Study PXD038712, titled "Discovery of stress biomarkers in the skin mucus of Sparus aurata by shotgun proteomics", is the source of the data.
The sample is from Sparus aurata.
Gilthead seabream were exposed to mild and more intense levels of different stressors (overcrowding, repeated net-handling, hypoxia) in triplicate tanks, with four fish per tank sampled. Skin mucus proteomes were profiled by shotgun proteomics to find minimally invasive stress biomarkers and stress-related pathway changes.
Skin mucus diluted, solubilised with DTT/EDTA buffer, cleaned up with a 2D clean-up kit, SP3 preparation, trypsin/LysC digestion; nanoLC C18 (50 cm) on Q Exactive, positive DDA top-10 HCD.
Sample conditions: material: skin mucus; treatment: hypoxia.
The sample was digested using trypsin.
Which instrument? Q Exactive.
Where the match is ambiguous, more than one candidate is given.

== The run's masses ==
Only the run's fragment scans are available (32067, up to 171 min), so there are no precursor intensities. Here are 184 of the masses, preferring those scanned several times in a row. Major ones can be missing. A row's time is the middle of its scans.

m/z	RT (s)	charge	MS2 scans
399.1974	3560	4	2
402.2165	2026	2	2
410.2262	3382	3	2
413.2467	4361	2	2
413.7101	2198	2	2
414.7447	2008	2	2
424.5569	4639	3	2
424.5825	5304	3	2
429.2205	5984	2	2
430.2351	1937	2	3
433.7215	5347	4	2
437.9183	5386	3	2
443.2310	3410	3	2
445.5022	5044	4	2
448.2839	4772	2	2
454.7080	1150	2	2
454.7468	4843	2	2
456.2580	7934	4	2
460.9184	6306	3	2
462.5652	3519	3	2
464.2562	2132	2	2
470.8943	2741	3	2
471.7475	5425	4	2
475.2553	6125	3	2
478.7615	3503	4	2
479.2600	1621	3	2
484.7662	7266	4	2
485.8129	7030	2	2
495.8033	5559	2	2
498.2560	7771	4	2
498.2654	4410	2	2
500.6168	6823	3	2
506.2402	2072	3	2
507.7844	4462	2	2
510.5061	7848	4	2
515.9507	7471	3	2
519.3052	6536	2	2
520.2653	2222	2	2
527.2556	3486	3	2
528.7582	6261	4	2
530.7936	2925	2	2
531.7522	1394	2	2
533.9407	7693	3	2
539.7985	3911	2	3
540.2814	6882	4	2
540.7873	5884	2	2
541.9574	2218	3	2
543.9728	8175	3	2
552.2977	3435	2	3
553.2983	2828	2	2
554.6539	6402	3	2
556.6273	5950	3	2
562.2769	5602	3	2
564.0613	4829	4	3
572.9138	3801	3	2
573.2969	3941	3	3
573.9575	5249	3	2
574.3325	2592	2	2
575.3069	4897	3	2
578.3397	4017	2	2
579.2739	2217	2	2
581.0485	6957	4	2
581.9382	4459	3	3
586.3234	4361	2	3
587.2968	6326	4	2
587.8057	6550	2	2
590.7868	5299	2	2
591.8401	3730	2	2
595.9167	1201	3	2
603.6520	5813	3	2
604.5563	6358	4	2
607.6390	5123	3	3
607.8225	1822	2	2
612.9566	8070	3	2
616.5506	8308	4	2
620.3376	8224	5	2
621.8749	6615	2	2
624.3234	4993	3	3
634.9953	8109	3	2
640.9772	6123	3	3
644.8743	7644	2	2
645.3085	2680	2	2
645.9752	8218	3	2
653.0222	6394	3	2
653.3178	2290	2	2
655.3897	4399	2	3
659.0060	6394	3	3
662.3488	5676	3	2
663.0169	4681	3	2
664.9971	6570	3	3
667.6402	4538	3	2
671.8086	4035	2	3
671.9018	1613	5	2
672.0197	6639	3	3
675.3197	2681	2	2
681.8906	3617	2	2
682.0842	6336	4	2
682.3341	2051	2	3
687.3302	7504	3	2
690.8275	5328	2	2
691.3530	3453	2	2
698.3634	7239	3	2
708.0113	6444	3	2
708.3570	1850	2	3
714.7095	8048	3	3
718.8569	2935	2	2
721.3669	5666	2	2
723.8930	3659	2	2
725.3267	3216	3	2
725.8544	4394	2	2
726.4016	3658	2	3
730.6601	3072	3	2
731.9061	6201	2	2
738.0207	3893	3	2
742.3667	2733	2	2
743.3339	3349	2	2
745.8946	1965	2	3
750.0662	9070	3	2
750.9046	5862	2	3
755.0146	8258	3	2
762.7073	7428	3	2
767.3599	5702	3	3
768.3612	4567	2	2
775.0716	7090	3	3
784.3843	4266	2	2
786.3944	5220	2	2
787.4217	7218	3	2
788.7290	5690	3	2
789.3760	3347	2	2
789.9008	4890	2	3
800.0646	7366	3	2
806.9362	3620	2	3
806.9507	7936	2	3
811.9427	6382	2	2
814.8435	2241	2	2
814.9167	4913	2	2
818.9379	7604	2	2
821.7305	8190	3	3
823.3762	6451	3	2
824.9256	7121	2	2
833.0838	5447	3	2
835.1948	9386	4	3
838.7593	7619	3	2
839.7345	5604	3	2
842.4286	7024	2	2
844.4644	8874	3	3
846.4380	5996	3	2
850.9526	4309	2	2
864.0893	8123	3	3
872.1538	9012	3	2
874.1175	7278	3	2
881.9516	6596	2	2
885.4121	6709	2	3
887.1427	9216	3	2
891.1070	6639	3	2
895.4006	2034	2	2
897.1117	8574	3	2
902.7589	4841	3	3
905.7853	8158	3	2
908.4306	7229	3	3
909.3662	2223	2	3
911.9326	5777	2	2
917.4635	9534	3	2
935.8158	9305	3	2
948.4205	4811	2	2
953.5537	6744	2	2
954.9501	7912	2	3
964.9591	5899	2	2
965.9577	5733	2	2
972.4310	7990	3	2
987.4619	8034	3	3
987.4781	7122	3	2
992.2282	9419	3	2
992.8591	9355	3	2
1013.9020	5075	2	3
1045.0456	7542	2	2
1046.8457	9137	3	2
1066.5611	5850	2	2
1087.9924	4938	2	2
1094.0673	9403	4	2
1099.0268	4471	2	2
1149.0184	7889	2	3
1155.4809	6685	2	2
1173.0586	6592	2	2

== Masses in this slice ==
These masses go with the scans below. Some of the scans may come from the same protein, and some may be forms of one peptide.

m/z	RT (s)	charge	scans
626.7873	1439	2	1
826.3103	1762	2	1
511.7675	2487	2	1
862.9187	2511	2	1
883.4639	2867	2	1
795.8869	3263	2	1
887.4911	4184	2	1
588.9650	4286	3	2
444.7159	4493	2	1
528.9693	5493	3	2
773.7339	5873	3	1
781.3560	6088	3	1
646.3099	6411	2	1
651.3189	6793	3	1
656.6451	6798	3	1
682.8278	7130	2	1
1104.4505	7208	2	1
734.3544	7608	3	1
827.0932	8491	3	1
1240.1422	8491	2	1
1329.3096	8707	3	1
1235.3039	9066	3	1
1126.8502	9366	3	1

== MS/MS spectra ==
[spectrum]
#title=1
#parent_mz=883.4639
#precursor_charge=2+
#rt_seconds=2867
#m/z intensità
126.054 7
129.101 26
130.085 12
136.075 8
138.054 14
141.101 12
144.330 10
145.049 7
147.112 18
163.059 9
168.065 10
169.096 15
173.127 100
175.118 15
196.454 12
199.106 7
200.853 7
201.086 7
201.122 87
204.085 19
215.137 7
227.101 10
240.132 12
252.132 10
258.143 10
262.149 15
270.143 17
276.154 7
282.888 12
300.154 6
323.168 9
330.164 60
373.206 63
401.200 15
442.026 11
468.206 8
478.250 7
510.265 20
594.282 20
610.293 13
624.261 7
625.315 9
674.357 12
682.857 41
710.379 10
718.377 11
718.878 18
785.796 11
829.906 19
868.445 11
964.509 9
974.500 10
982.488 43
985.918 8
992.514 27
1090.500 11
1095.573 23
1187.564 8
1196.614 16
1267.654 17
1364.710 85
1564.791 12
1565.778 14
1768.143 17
Top candidate: unassigned

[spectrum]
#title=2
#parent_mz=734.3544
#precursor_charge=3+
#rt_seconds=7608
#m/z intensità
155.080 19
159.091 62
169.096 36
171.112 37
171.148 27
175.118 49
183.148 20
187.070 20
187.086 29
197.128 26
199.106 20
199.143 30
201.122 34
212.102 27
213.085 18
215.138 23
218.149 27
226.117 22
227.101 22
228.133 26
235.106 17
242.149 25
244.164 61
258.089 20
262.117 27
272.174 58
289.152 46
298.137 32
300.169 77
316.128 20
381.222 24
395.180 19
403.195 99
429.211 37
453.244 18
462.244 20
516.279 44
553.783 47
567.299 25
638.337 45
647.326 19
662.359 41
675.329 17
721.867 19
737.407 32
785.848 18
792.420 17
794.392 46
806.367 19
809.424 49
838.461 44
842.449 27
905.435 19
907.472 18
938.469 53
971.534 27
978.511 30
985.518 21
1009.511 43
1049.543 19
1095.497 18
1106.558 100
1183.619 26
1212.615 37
Top candidate: LWEVQC(+57.02)DSPTFTVAWHPK
Estimated confidence: near certain, 99%
Source protein: THO complex subunit 3 (THOC3, A0A671UEL8)
Assigned peaks: 244.16 y2, 381.22 y3, 567.30 y4, 638.34 y5, 737.41 y6, 985.52 y8, 1183.62 y10, 300.17 b2, 429.21 b3, 272.17 a2, 395.18 int(AWH), 159.09 imm(W)

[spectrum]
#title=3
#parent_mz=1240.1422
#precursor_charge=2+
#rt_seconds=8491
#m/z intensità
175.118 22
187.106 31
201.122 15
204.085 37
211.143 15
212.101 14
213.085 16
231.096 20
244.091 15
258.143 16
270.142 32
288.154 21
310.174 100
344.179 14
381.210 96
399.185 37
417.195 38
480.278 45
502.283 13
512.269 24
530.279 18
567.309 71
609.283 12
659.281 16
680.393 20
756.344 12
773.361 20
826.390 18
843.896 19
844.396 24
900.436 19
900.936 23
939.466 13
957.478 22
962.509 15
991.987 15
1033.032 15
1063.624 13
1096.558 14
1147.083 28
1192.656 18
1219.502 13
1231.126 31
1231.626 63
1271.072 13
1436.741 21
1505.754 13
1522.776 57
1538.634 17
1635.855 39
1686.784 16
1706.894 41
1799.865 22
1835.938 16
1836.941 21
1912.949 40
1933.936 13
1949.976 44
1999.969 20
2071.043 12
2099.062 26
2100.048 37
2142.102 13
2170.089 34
Top candidate: SVTELNEALSNEERNLLSVAYK
Estimated confidence: near certain, 99%
Source protein: Tyrosine 3-monooxygenase/tryptophan 5-monooxygenase activation protein gamma (YWHAG, A0A671TPX3)
Assigned peaks: 310.17 y2, 381.21 y3, 480.28 y4, 567.31 y5, 680.39 y6, 1063.62 y9, 1192.66 y10, 1522.78 y13, 1635.86 y14, 1706.89 y15, 1835.94 y16, 1949.98 y17, 1096.56 y19²⁺, 1147.08 y20²⁺, 187.11 b2, 288.15 b3, 417.20 b4, 530.28 b5, 773.36 b7, 844.40 b8, 957.48 b9, 1686.78 b15, 843.90 b15²⁺, 1799.87 b16, 900.44 b16²⁺, 1912.95 b17, 1999.97 b18, 2099.06 b19, 2170.09 b20, 1505.75 y13-NH3, 270.14 b3-H2O, 399.19 b4-H2O, 512.27 b5-H2O, 756.34 b7-NH3, 826.39 b8-H2O, 939.47 b9-H2O, 991.99 b18-NH3²⁺, 502.28 a5, 2071.04 a19, 2142.10 a20, 1231.13 p-H2O²⁺, 1231.63 p-NH3²⁺, 201.12 int(VT), 213.09 int(TE-H2O), 231.10 int(TE), 244.09 int(NE), 258.14 int(SVA), 344.18 int(TEL), 900.94 b16²⁺ M+1, 1836.94 y16 M+1, 2100.05 b19 M+1

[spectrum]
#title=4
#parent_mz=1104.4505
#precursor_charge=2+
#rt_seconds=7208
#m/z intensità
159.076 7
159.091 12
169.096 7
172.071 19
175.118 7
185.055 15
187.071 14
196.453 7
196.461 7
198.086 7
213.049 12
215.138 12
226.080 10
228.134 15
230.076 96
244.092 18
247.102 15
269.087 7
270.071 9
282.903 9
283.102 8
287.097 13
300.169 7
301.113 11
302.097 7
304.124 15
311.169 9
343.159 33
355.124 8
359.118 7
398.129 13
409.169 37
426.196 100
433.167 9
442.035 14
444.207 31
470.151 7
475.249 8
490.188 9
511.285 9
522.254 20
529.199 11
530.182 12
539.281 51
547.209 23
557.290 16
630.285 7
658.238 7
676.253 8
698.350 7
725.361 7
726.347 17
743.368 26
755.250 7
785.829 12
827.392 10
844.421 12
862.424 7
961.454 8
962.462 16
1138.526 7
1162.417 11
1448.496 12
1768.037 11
Top candidate: DNLTLWTSDQQDDEGGEGNN
Estimated confidence: near certain, 99%
Source protein: Tyrosine 3-monooxygenase/tryptophan 5-monooxygenase activation protein gamma (YWHAG, A0A671TPX3)
Assigned peaks: 247.10 y2, 304.12 y3, 433.17 y4, 490.19 y5, 547.21 y6, 676.25 y7, 1162.42 y11, 230.08 b2, 343.16 b3, 444.21 b4, 557.29 b5, 743.37 b6, 844.42 b7, 287.10 y3-NH3, 529.20 y6-H2O, 530.18 y6-NH3, 658.24 y7-H2O, 1448.50 y14-NH3, 213.05 b2-NH3, 426.20 b4-H2O, 539.28 b5-H2O, 725.36 b6-H2O, 726.35 b6-NH3, 827.39 b7-NH3, 159.08 int(EG-CO), 172.07 int(GN), 187.07 int(EG), 215.14 int(LT), 228.13 int(NL), 244.09 int(DQ), 283.10 int(EGN-H2O), 300.17 int(LW), 301.11 int(EGN), 302.10 int(DEG), 359.12 int(QDD), 159.09 imm(W)

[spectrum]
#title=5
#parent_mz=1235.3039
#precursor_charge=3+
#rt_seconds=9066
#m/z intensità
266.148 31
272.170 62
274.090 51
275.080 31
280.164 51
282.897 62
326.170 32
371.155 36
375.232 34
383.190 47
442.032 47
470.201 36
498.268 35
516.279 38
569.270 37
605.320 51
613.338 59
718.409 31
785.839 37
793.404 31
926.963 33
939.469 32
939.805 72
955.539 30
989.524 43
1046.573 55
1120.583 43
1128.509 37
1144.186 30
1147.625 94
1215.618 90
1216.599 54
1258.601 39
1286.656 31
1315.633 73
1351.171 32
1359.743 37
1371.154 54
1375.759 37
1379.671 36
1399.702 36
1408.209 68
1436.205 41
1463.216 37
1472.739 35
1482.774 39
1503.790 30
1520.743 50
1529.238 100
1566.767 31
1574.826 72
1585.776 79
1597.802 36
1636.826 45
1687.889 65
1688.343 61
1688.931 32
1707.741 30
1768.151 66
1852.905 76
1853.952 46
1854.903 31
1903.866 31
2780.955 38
Top candidate: AFLTTLNELNDYAGQHEVIAENLTSQIITELSR
Estimated confidence: very likely, 90%
Source protein: Formin binding protein 1 (FNBP1, A0A671X6J2)
Assigned peaks: 375.23 y3, 605.32 y5, 718.41 y6, 1046.57 y9, 1147.63 y10, 1503.79 y13, 1574.83 y14, 1687.89 y15, 1351.17 y24²⁺, 1529.24 y27²⁺, 1585.78 y28²⁺, 1463.22 y26-H2O²⁺, 1520.74 y27-NH3²⁺, 516.28 b5-H2O

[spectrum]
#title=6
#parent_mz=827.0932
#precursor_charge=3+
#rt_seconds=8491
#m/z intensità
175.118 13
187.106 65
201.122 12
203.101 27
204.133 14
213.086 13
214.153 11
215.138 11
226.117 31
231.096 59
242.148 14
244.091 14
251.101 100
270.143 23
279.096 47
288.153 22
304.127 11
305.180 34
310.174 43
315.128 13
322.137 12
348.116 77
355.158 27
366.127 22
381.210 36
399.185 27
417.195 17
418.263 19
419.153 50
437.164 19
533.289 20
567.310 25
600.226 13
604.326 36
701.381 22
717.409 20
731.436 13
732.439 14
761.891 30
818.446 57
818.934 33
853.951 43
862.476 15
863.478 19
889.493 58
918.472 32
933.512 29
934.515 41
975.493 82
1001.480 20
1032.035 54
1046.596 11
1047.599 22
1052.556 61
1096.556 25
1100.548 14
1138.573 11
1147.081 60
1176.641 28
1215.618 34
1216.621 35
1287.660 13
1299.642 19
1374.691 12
Same neutral mass as scan 3, in a different charge state and at about the same time. The peaks in common include that scan's b2, b3, b4, y2, y3, y5, y19²⁺ and y20²⁺.
Top candidate: SVTELNEALSNEERNLLSVAYK
Estimated confidence: near certain, 99%
Source protein: Tyrosine 3-monooxygenase/tryptophan 5-monooxygenase activation protein gamma (YWHAG, A0A671TPX3)
Assigned peaks: 310.17 y2, 381.21 y3, 567.31 y5, 761.89 y13²⁺, 853.95 y15²⁺, 918.47 y16²⁺, 975.49 y17²⁺, 1032.04 y18²⁺, 1096.56 y19²⁺, 1147.08 y20²⁺, 187.11 b2, 288.15 b3, 417.20 b4, 1046.60 y9-NH3, 1138.57 y20-NH3²⁺, 270.14 b3-H2O, 399.19 b4-H2O, 315.13 int(NEA)

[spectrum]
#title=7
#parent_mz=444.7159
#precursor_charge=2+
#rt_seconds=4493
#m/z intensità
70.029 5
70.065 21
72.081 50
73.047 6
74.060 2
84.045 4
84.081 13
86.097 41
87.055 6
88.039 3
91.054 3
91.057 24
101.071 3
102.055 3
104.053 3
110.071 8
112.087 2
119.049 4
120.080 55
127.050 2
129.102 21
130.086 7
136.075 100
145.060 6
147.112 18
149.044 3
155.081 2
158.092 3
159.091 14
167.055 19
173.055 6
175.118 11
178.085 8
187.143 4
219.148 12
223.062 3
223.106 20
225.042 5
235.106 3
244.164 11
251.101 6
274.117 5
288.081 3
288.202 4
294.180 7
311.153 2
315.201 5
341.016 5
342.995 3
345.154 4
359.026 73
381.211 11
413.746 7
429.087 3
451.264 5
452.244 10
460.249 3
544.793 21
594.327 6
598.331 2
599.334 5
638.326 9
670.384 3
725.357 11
Top candidate: YSWASFK
Estimated confidence: near certain, 99%
Source protein: Heterogeneous nuclear ribonucleoprotein U (HNRNPU, A0A671WKQ2)
Assigned peaks: 147.11 y1, 294.18 y2, 381.21 y3, 452.24 y4, 638.33 y5, 725.36 y6, 251.10 b2, 129.10 y1-H2O, 130.09 y1-NH3, 311.15 y5-NH3²⁺, 223.11 a2, 345.15 int(SWA), 84.08 imm(K-NH3), 120.08 imm(F), 136.08 imm(Y), 159.09 imm(W)

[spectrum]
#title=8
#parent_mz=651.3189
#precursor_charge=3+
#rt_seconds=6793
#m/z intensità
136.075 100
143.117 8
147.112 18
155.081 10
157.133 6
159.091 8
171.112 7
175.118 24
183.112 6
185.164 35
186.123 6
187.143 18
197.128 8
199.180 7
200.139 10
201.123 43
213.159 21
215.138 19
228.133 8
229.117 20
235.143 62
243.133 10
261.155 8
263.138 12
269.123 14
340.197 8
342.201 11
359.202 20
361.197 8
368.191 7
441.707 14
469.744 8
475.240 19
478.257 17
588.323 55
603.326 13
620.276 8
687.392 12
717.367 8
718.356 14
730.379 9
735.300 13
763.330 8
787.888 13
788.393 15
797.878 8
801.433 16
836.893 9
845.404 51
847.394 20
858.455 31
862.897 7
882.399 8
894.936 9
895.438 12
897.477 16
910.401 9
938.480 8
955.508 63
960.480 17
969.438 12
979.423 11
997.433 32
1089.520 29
Top candidate: YVDDRNFSPGNVLNWR
Estimated confidence: near certain, 99%
Source protein: Pentraxin (PTX) domain-containing protein (LOC115566832, A0A671TR26)
Assigned peaks: 175.12 y1, 361.20 y2, 475.24 y3, 588.32 y4, 687.39 y5, 801.43 y6, 858.46 y7, 955.51 y8, 478.26 y8²⁺, 730.38 y12²⁺, 787.89 y13²⁺, 845.40 y14²⁺, 894.94 y15²⁺, 263.14 b2, 763.33 b6, 910.40 b7, 997.43 b8, 938.48 y8-NH3, 469.74 y8-NH3²⁺, 836.89 y14-NH3²⁺, 979.42 b8-H2O, 235.14 a2, 969.44 a8, 155.08 int(PG), 185.16 int(VL-CO), 200.14 int(LN-CO), 213.16 int(VL), 228.13 int(LN), 269.12 int(PGN), 368.19 int(PGNV), 136.08 imm(Y), 159.09 imm(W), 788.39 y13²⁺ M+1, 895.44 y15²⁺ M+1

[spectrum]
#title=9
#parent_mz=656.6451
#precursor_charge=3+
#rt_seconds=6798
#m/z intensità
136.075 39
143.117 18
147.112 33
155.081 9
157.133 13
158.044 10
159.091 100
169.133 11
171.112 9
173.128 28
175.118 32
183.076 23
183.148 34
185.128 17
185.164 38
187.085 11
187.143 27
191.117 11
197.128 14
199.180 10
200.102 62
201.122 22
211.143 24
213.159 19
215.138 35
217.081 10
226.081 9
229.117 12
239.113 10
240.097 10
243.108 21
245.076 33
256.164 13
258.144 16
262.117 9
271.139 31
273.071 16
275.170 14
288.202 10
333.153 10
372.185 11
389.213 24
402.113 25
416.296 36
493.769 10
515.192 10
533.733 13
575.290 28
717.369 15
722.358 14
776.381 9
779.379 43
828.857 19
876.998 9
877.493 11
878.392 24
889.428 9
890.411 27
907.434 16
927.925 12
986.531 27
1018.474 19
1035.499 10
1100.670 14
Top candidate: AQAFNQSWQQGFWNQK
Estimated confidence: near certain, 99%
Source protein: Heterogeneous nuclear ribonucleoprotein U (HNRNPU, A0A671WKQ2)
Assigned peaks: 147.11 y1, 275.17 y2, 389.21 y3, 575.29 y4, 722.36 y5, 779.38 y6, 907.43 y7, 1035.50 y8, 200.10 b2, 271.14 b3, 258.14 y2-NH3, 372.19 y3-NH3, 890.41 y7-NH3, 1018.47 y8-NH3, 183.08 b2-NH3, 333.15 int(AFN), 159.09 imm(W)

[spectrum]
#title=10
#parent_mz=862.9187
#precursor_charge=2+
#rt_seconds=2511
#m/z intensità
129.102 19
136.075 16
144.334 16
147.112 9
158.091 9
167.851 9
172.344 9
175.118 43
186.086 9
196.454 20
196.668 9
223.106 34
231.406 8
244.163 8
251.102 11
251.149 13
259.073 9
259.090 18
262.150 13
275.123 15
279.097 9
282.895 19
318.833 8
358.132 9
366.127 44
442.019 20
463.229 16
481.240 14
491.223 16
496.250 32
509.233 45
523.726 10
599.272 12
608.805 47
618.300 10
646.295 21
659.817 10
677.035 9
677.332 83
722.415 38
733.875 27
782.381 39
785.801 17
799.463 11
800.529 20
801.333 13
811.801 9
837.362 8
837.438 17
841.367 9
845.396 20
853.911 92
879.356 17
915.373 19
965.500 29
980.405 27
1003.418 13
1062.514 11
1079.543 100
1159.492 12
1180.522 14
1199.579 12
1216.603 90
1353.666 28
Top candidate: EEIHHNQDLIGTYR
Estimated confidence: near certain, 99%
Source protein: N-myc downstream regulated 1a (NDRG1, A0A671YEM3)
Assigned peaks: 175.12 y1, 496.25 y4, 722.42 y6, 837.44 y7, 965.50 y8, 1079.54 y9, 1216.60 y10, 608.81 y10²⁺, 1353.67 y11, 677.33 y11²⁺, 733.88 y12²⁺, 259.09 b2, 509.23 b4, 646.30 b5, 1003.42 b8, 158.09 y1-NH3, 1062.51 y9-NH3, 1199.58 y10-NH3, 491.22 b4-H2O, 481.24 a4, 618.30 a5, 853.91 p-H2O²⁺, 251.15 int(IH), 275.12 int(HH), 358.13 int(NQD), 136.08 imm(Y)
Likely co-fragmented peptide: SAANAESITGGVSC(+57.02)DER/2 at m/z 862.38, with 845.40 b9, 879.36 y8, 980.41 y9, 1180.52 y11

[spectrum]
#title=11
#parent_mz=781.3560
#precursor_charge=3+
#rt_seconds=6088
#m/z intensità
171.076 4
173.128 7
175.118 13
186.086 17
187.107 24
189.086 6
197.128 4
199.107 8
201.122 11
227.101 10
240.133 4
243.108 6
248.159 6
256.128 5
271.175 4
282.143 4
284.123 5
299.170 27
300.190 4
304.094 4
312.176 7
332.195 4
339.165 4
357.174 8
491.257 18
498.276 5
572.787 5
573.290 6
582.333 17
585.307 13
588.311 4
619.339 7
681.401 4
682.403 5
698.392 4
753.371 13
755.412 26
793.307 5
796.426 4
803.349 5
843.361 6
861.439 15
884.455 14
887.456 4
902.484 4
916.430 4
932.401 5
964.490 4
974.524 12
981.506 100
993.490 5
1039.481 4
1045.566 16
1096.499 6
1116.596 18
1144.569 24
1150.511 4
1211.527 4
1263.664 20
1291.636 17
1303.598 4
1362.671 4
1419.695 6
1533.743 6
Top candidate: SVSTMDGMNGAFYPEGLSSVHR
Estimated confidence: near certain, 99%
Source protein: a variant or close relative of Desmoglein-2-like (LOC115592030, A0A671UXE2)
Assigned peaks: 175.12 y1, 312.18 y2, 498.28 y4, 585.31 y5, 698.39 y6, 755.41 y7, 884.46 y8, 981.51 y9, 491.26 y9²⁺, 1144.57 y10, 572.79 y10²⁺, 1291.64 y11, 1362.67 y12, 1419.70 y13, 1533.74 y14, 187.11 b2, 256.13 b3-H2O, 357.17 b4-H2O, 171.08 int(ST-H2O), 173.13 int(LS-CO), 189.09 int(ST), 199.11 int(PE-CO), 201.12 int(LS), 227.10 int(PE), 243.11 int(NGA), 284.12 int(PEG), 304.09 int(MDG), 573.29 y10²⁺ M+1

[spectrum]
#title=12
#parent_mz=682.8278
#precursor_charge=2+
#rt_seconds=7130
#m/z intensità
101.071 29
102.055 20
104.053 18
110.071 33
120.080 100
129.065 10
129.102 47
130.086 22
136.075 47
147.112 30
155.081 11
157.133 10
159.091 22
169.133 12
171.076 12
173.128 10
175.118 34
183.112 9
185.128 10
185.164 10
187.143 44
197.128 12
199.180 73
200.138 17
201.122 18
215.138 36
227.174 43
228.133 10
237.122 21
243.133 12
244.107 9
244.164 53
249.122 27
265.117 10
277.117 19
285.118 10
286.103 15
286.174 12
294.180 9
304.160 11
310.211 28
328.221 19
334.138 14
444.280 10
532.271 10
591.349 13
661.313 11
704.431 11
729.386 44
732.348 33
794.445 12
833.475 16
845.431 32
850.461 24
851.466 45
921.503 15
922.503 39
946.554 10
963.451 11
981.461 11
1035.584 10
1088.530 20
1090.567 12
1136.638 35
Top candidate: FEGWLAEVEER
Estimated confidence: near certain, 99%
Source protein: Formin binding protein 1 (FNBP1, A0A671X6J2)
Assigned peaks: 175.12 y1, 304.16 y2, 532.27 y4, 661.31 y5, 732.35 y6, 845.43 y7, 1088.53 y9, 277.12 b2, 334.14 b3, 249.12 a2, 102.06 imm(E), 120.08 imm(F), 159.09 imm(W)

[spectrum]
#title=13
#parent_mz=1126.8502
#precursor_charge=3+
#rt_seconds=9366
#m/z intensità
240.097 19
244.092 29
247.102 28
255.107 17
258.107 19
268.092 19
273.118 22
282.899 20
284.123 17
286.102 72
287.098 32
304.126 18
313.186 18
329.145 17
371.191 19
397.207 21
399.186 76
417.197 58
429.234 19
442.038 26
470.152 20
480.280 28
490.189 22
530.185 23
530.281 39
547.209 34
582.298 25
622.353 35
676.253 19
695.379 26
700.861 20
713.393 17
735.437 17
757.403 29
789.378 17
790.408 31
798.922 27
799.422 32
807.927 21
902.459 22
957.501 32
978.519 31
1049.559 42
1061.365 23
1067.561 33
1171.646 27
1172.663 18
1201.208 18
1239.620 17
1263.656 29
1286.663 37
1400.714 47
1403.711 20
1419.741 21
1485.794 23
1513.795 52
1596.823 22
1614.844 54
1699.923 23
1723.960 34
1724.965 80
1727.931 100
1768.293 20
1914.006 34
Against scan 4, the neutral mass is about 1170.64 Da heavier. The peaks in common include that scan's y2, y3, y5, y6 and y7. Moved by the same mass: that scan's b2 to 1400.71 (b12 here), b3 to 1513.80 (b13 here), b4 to 1614.84 (b14 here), b5 to 1727.93 (b15 here), b6 to 1914.01 (b16 here).
Top candidate: DSTLIMQLLRDNLTLWTSDQQDDEGGEGNN
Estimated confidence: near certain, 99%
Source protein: Tyrosine 3-monooxygenase/tryptophan 5-monooxygenase activation protein gamma (YWHAG, A0A671TPX3)
Assigned peaks: 247.10 y2, 304.13 y3, 490.19 y5, 547.21 y6, 676.25 y7, 417.20 b4, 530.28 b5, 789.38 b7, 902.46 b8, 1171.65 b10, 1286.66 b11, 1400.71 b12, 700.86 b12²⁺, 1513.80 b13, 757.40 b13²⁺, 1614.84 b14, 807.93 b14²⁺, 1727.93 b15, 1914.01 b16, 957.50 b16²⁺, 287.10 y3-NH3, 530.19 y6-NH3, 286.10 b3-H2O, 399.19 b4-H2O, 1596.82 b14-H2O, 798.92 b14-H2O²⁺, 1485.79 a13, 244.09 int(DQ), 799.42 b14-H2O²⁺ M+1

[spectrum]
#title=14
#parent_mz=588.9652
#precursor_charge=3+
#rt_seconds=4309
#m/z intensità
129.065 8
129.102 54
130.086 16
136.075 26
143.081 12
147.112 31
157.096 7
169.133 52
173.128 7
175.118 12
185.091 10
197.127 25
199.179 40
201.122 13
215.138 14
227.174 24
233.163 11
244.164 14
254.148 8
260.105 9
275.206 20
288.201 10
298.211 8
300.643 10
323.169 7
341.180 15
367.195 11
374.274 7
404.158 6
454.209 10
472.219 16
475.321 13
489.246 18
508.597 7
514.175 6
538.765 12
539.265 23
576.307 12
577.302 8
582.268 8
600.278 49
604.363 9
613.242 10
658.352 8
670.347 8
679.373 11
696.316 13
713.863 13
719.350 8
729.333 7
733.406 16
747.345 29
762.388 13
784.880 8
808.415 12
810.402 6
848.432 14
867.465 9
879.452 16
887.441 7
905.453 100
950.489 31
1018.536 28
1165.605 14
Top candidate: unknown

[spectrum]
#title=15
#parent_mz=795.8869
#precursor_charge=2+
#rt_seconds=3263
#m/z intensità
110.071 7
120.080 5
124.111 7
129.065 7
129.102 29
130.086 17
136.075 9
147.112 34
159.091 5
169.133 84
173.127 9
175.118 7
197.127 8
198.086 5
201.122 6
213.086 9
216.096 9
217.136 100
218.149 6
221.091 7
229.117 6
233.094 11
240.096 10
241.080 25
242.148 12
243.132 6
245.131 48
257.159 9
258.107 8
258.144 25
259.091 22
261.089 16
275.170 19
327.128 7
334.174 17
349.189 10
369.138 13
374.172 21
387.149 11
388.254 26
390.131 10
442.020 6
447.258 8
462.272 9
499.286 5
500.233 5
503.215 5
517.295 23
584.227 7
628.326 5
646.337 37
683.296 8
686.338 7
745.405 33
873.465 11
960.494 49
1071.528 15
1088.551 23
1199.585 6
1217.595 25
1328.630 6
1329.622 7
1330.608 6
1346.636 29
Top candidate: LMEEQSQVEELQK
Estimated confidence: near certain, 99%
Source protein: Protein Hook homolog 3 (HOOK3, A0A671XCD0)
Assigned peaks: 147.11 y1, 275.17 y2, 388.25 y3, 517.30 y4, 646.34 y5, 745.41 y6, 873.47 y7, 960.49 y8, 1088.55 y9, 1217.60 y10, 1346.64 y11, 245.13 b2, 374.17 b3, 503.22 b4, 129.10 y1-H2O, 130.09 y1-NH3, 257.16 y2-H2O, 258.14 y2-NH3, 499.29 y4-H2O, 628.33 y5-H2O, 1071.53 y9-NH3, 1199.59 y10-H2O, 1328.63 y11-H2O, 1329.62 y11-NH3, 217.14 a2, 198.09 int(QS-H2O), 201.12 int(VE-CO), 216.10 int(QS), 229.12 int(VE), 233.09 int(ME-CO), 240.10 int(EQ-H2O), 241.08 int(EE-H2O), 242.15 int(LQ), 243.13 int(EL), 258.11 int(EQ), 259.09 int(EE), 261.09 int(ME), 369.14 int(EEQ-H2O), 387.15 int(EEQ), 390.13 int(MEE), 500.23 int(EELQ)

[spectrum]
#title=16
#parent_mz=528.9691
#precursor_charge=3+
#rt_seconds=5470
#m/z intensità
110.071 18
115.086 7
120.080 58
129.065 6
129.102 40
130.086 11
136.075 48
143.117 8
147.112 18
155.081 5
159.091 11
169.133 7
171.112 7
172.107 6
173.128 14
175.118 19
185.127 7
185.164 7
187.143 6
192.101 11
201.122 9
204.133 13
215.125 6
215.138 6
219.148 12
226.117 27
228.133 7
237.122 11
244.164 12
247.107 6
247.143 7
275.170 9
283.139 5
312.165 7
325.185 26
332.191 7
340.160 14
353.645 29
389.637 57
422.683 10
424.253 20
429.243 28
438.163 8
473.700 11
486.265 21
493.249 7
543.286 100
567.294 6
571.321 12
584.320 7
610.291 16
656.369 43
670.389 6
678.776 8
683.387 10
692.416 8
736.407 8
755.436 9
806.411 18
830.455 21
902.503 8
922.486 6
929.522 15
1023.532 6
Top candidate: unknown

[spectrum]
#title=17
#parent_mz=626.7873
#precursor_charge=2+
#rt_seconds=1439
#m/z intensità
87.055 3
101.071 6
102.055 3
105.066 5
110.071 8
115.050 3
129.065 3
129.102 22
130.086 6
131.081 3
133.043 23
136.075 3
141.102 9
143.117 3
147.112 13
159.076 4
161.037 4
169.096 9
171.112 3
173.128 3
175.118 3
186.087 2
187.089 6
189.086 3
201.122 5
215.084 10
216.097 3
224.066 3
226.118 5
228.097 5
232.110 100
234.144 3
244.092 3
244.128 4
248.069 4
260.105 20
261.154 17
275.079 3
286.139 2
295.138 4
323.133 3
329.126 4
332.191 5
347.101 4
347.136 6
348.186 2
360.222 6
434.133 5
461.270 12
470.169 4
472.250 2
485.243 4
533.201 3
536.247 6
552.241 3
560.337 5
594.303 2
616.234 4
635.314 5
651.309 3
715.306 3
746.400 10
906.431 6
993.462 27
Top candidate: C(+57.02)VSC(+57.02)GEVTVNK
Estimated confidence: near certain, 99%
Source protein: NAD-dependent protein deacylase sirtuin-5, mitochondrial (sirt5b, A0AAU7YGC7)
Assigned peaks: 147.11 y1, 261.15 y2, 360.22 y3, 461.27 y4, 560.34 y5, 746.40 y7, 906.43 y8, 993.46 y9, 260.11 b2, 347.14 b3, 129.10 y1-H2O, 130.09 y1-NH3, 244.13 y2-NH3, 329.13 b3-H2O, 133.04 a1, 232.11 a2, 173.13 int(VT-CO), 201.12 int(VT), 248.07 int(SC(+57.02)), 286.14 int(GEV), 347.10 int(C(+57.02)GE), 434.13 int(SC(+57.02)GE), 87.06 imm(N), 102.06 imm(E)

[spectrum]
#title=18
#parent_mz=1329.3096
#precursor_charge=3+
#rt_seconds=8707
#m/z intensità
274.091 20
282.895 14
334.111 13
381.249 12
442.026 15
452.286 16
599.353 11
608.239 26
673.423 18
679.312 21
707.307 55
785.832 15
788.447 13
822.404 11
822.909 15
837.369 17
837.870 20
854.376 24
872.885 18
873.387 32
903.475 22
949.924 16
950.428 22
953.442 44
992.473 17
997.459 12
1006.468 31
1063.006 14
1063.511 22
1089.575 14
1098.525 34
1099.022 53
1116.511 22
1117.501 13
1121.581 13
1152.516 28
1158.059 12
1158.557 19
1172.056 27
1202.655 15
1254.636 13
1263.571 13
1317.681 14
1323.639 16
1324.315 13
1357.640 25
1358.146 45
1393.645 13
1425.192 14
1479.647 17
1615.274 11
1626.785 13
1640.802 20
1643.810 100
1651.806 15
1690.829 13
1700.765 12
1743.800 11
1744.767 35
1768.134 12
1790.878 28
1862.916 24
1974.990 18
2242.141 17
Top candidate: SGPNDHVFVYFTDHGAPGILAFPNDDLSVDDLQATIK
Estimated confidence: near certain, 99%
Source protein: Legumain (LGMN, A0A671XDK9)
Assigned peaks: 673.42 y6, 788.45 y7, 903.48 y8, 1089.58 y10, 1202.66 y11, 1317.68 y12, 1643.81 y15, 822.40 y15²⁺, 1790.88 y16, 1974.99 y18, 2242.14 y21, 1121.58 y21²⁺, 608.24 b6, 707.31 b7, 854.38 b8, 953.44 b9, 1116.51 b10, 1263.57 b11, 1479.65 b13, 837.37 b15²⁺, 1744.77 b16, 872.89 b16²⁺, 949.92 b18²⁺, 1006.47 b19²⁺, 1063.01 b20²⁺, 1098.53 b21²⁺, 1172.06 b22²⁺, 1626.79 y15-NH3, 997.46 b19-H2O²⁺, 679.31 a7, 1323.64 p-NH3³⁺, 381.25 int(PGIL), 452.29 int(PGILA), 599.35 int(PGILAF), 822.91 y15²⁺ M+1, 837.87 b15²⁺ M+1, 873.39 b16²⁺ M+1, 950.43 b18²⁺ M+1, 1063.51 b20²⁺ M+1, 1099.02 b21²⁺ M+1

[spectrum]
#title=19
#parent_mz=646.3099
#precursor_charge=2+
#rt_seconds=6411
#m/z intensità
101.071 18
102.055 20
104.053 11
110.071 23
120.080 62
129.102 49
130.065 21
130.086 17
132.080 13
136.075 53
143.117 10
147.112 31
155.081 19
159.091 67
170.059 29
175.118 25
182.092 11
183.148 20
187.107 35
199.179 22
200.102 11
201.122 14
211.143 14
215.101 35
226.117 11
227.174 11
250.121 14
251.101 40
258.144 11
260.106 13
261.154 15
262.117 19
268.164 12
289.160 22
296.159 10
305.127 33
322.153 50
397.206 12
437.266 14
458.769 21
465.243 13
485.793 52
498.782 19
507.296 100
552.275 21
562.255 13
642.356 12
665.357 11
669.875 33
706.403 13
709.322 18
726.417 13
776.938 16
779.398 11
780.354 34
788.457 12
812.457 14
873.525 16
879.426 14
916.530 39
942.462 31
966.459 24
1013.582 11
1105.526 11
Top candidate: WYYNLSGFNK
Estimated confidence: near certain, 99%
Source protein: Cytochrome b-c1 complex subunit 7 (UQCRB, A0A0F6MX25)
Assigned peaks: 147.11 y1, 261.15 y2, 465.24 y4, 552.28 y5, 665.36 y6, 779.40 y7, 942.46 y8, 1105.53 y9, 129.10 y1-H2O, 130.09 y1-NH3, 322.15 a2, 258.14 int(LSG), 120.08 imm(F), 136.08 imm(Y), 159.09 imm(W)

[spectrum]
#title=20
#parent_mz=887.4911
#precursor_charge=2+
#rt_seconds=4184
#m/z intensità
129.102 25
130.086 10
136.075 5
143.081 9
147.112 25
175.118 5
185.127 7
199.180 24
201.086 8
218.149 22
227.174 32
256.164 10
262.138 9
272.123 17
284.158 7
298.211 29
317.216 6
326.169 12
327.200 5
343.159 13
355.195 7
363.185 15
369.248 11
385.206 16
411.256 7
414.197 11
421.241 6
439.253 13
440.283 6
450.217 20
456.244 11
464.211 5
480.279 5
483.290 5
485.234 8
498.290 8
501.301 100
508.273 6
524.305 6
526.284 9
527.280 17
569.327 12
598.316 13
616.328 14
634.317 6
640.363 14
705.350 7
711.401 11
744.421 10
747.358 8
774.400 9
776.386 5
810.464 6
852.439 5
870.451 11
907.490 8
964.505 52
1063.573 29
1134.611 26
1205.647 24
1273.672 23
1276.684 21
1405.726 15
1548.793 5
Top candidate: LLAAEAAAVGYKDPSVAK
Estimated confidence: very likely, 90%
Source protein: Desmoplakin b (LOC115591463, A0A671W225)
Assigned peaks: 147.11 y1, 218.15 y2, 317.22 y3, 501.30 y5, 616.33 y6, 744.42 y7, 907.49 y8, 964.51 y9, 1063.57 y10, 1134.61 y11, 1205.65 y12, 1276.68 y13, 1405.73 y14, 774.40 y16²⁺, 227.17 b2, 298.21 b3, 369.25 b4, 498.29 b5, 569.33 b6, 640.36 b7, 711.40 b8, 810.46 b9, 1273.67 b13, 129.10 y1-H2O, 130.09 y1-NH3, 483.29 y5-H2O, 598.32 y6-H2O, 480.28 b5-H2O, 199.18 a2, 143.08 int(AA), 185.13 int(LA), 201.09 int(AE), 256.16 int(LAA), 272.12 int(AAE), 284.16 int(PSV), 343.16 int(AAEA), 355.20 int(PSVA), 385.21 int(LAAE), 464.21 int(GYKD), 136.08 imm(Y)

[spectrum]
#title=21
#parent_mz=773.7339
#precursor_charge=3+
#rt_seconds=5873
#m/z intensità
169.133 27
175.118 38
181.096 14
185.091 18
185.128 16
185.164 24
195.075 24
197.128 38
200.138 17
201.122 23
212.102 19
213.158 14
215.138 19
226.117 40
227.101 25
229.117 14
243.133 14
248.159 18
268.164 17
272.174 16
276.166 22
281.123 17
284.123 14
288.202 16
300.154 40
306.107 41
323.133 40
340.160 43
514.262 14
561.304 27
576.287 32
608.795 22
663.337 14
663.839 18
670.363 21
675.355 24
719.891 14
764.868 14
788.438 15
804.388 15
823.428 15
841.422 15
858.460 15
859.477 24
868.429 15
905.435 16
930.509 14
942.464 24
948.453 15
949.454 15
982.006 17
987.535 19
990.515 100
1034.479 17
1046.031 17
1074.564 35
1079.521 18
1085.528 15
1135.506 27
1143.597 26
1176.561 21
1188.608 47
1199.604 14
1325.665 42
Top candidate: NPQPELTTIHNSGAALVWSQR
Estimated confidence: near certain, 99%
Source protein: Jupiter microtubule associated homolog 1b (jpt1, A0A671XB28)
Assigned peaks: 175.12 y1, 576.29 y4, 675.36 y5, 788.44 y6, 859.48 y7, 930.51 y8, 987.54 y9, 1074.56 y10, 1188.61 y11, 1325.67 y12, 663.34 y12²⁺, 990.52 y18²⁺, 212.10 b2, 340.16 b3, 982.01 y18-NH3²⁺, 1046.03 y19-NH3²⁺, 195.08 b2-NH3, 323.13 b3-NH3, 663.84 y12²⁺ M+1

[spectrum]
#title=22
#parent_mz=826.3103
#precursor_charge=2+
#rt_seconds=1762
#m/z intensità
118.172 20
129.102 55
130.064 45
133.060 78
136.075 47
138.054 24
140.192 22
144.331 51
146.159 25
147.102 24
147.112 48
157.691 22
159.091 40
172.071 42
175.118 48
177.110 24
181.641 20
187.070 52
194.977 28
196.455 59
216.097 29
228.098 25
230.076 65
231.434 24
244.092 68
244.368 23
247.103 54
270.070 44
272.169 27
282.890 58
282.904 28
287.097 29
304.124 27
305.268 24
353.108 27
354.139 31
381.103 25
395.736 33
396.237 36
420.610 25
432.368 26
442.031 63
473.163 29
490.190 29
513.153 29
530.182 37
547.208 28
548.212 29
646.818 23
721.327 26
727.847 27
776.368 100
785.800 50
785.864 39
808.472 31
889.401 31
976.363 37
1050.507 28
Against scan 4, the neutral mass is about 556.28 Da lighter. The peaks in common include scan 4's y2, y3 and y6.
Top candidate: WTSDQQDDEGGEGNN
Estimated confidence: very likely, 90%
Source protein: Tyrosine 3-monooxygenase/tryptophan 5-monooxygenase activation protein gamma (YWHAG, A0A671TPX3)
Assigned peaks: 133.06 y1, 247.10 y2, 304.12 y3, 547.21 y6, 490.19 b4, 976.36 b8, 230.08 y2-NH3, 287.10 y3-NH3, 473.16 y5-NH3, 530.18 y6-NH3, 244.09 int(EGG), 159.09 imm(W)

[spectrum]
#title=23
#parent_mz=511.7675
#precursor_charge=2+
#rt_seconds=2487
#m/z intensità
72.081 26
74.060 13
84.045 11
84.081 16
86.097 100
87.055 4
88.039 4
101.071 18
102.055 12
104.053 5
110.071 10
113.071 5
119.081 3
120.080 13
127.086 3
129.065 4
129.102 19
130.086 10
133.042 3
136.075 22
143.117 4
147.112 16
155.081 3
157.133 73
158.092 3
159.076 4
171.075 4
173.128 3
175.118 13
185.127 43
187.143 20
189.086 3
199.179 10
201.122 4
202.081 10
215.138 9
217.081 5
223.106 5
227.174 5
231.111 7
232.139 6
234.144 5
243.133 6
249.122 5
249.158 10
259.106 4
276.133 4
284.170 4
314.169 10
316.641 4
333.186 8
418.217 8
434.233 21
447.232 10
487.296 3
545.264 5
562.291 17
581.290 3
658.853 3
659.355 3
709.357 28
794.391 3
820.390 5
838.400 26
Top candidate: ALEFQTTGR
Estimated confidence: near certain, 99%
Source protein: Pentraxin (PTX) domain-containing protein (LOC115566832, A0A671TR26)
Assigned peaks: 175.12 y1, 232.14 y2, 333.19 y3, 434.23 y4, 562.29 y5, 709.36 y6, 838.40 y7, 185.13 b2, 314.17 b3, 158.09 y1-NH3, 545.26 y5-NH3, 820.39 y7-H2O, 157.13 a2, 159.08 int(TG), 215.14 int(LE-CO), 243.13 int(LE), 276.13 int(FQ), 74.06 imm(T), 84.05 imm(E-H2O), 86.10 imm(L/I), 101.07 imm(Q), 102.06 imm(E), 120.08 imm(F)

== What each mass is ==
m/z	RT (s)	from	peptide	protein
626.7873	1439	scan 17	C(+57.02)VSC(+57.02)GEVTVNK	sirt5b
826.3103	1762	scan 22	WTSDQQDDEGGEGNN	YWHAG
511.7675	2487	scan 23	ALEFQTTGR	Pentraxin (PTX) domain-containing protein (A0A671TR26)
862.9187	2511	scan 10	EEIHHNQDLIGTYR	NDRG1
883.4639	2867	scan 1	not assigned	-
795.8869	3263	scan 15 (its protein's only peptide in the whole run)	LMEEQSQVEELQK	HOOK3 (rests on one peptide)
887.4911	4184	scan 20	LLAAEAAAVGYKDPSVAK	Desmoplakin b (A0A671W225)
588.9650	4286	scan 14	not assigned	-
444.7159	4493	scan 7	YSWASFK	HNRNPU
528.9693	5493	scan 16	not assigned	-
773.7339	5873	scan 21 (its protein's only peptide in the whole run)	NPQPELTTIHNSGAALVWSQR	jpt1 (rests on one peptide)
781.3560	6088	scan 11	SVSTMDGMNGAFYPEGLSSVHR	a variant or close relative of Desmoglein-2-like (A0A671UXE2)
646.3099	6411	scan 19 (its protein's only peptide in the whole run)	WYYNLSGFNK	UQCRB (rests on one peptide)
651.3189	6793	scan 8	YVDDRNFSPGNVLNWR	Pentraxin (PTX) domain-containing protein (A0A671TR26)
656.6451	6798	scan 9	AQAFNQSWQQGFWNQK	HNRNPU
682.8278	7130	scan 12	FEGWLAEVEER	FNBP1
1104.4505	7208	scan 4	DNLTLWTSDQQDDEGGEGNN	YWHAG
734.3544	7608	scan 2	LWEVQC(+57.02)DSPTFTVAWHPK	THOC3
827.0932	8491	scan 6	SVTELNEALSNEERNLLSVAYK	YWHAG
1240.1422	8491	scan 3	SVTELNEALSNEERNLLSVAYK	YWHAG
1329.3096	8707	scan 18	SGPNDHVFVYFTDHGAPGILAFPNDDLSVDDLQATIK	LGMN
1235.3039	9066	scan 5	AFLTTLNELNDYAGQHEVIAENLTSQIITELSR	FNBP1
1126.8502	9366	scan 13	DSTLIMQLLRDNLTLWTSDQQDDEGGEGNN	YWHAG

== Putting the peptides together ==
- Scans 3, 4, 6, 13 and 22: 4 peptides of Tyrosine 3-monooxygenase/tryptophan 5-monooxygenase activation protein gamma (YWHAG, A0A671TPX3). These scans cover residues 29-50 and 218-247 of its 247 residues.
- Scans 5 and 12: 2 peptides of Formin binding protein 1 (FNBP1, A0A671X6J2). These scans cover residues 96-128 and 523-533 of its 665 residues.
- Scans 7 and 9: 2 peptides of Heterogeneous nuclear ribonucleoprotein U (HNRNPU, A0A671WKQ2). These scans cover residues 191-197 and 787-802 of its 813 residues.
- Scans 8 and 23: 2 peptides of Pentraxin (PTX) domain-containing protein (LOC115566832, A0A671TR26). These scans cover residues 236-260 of its 271 residues.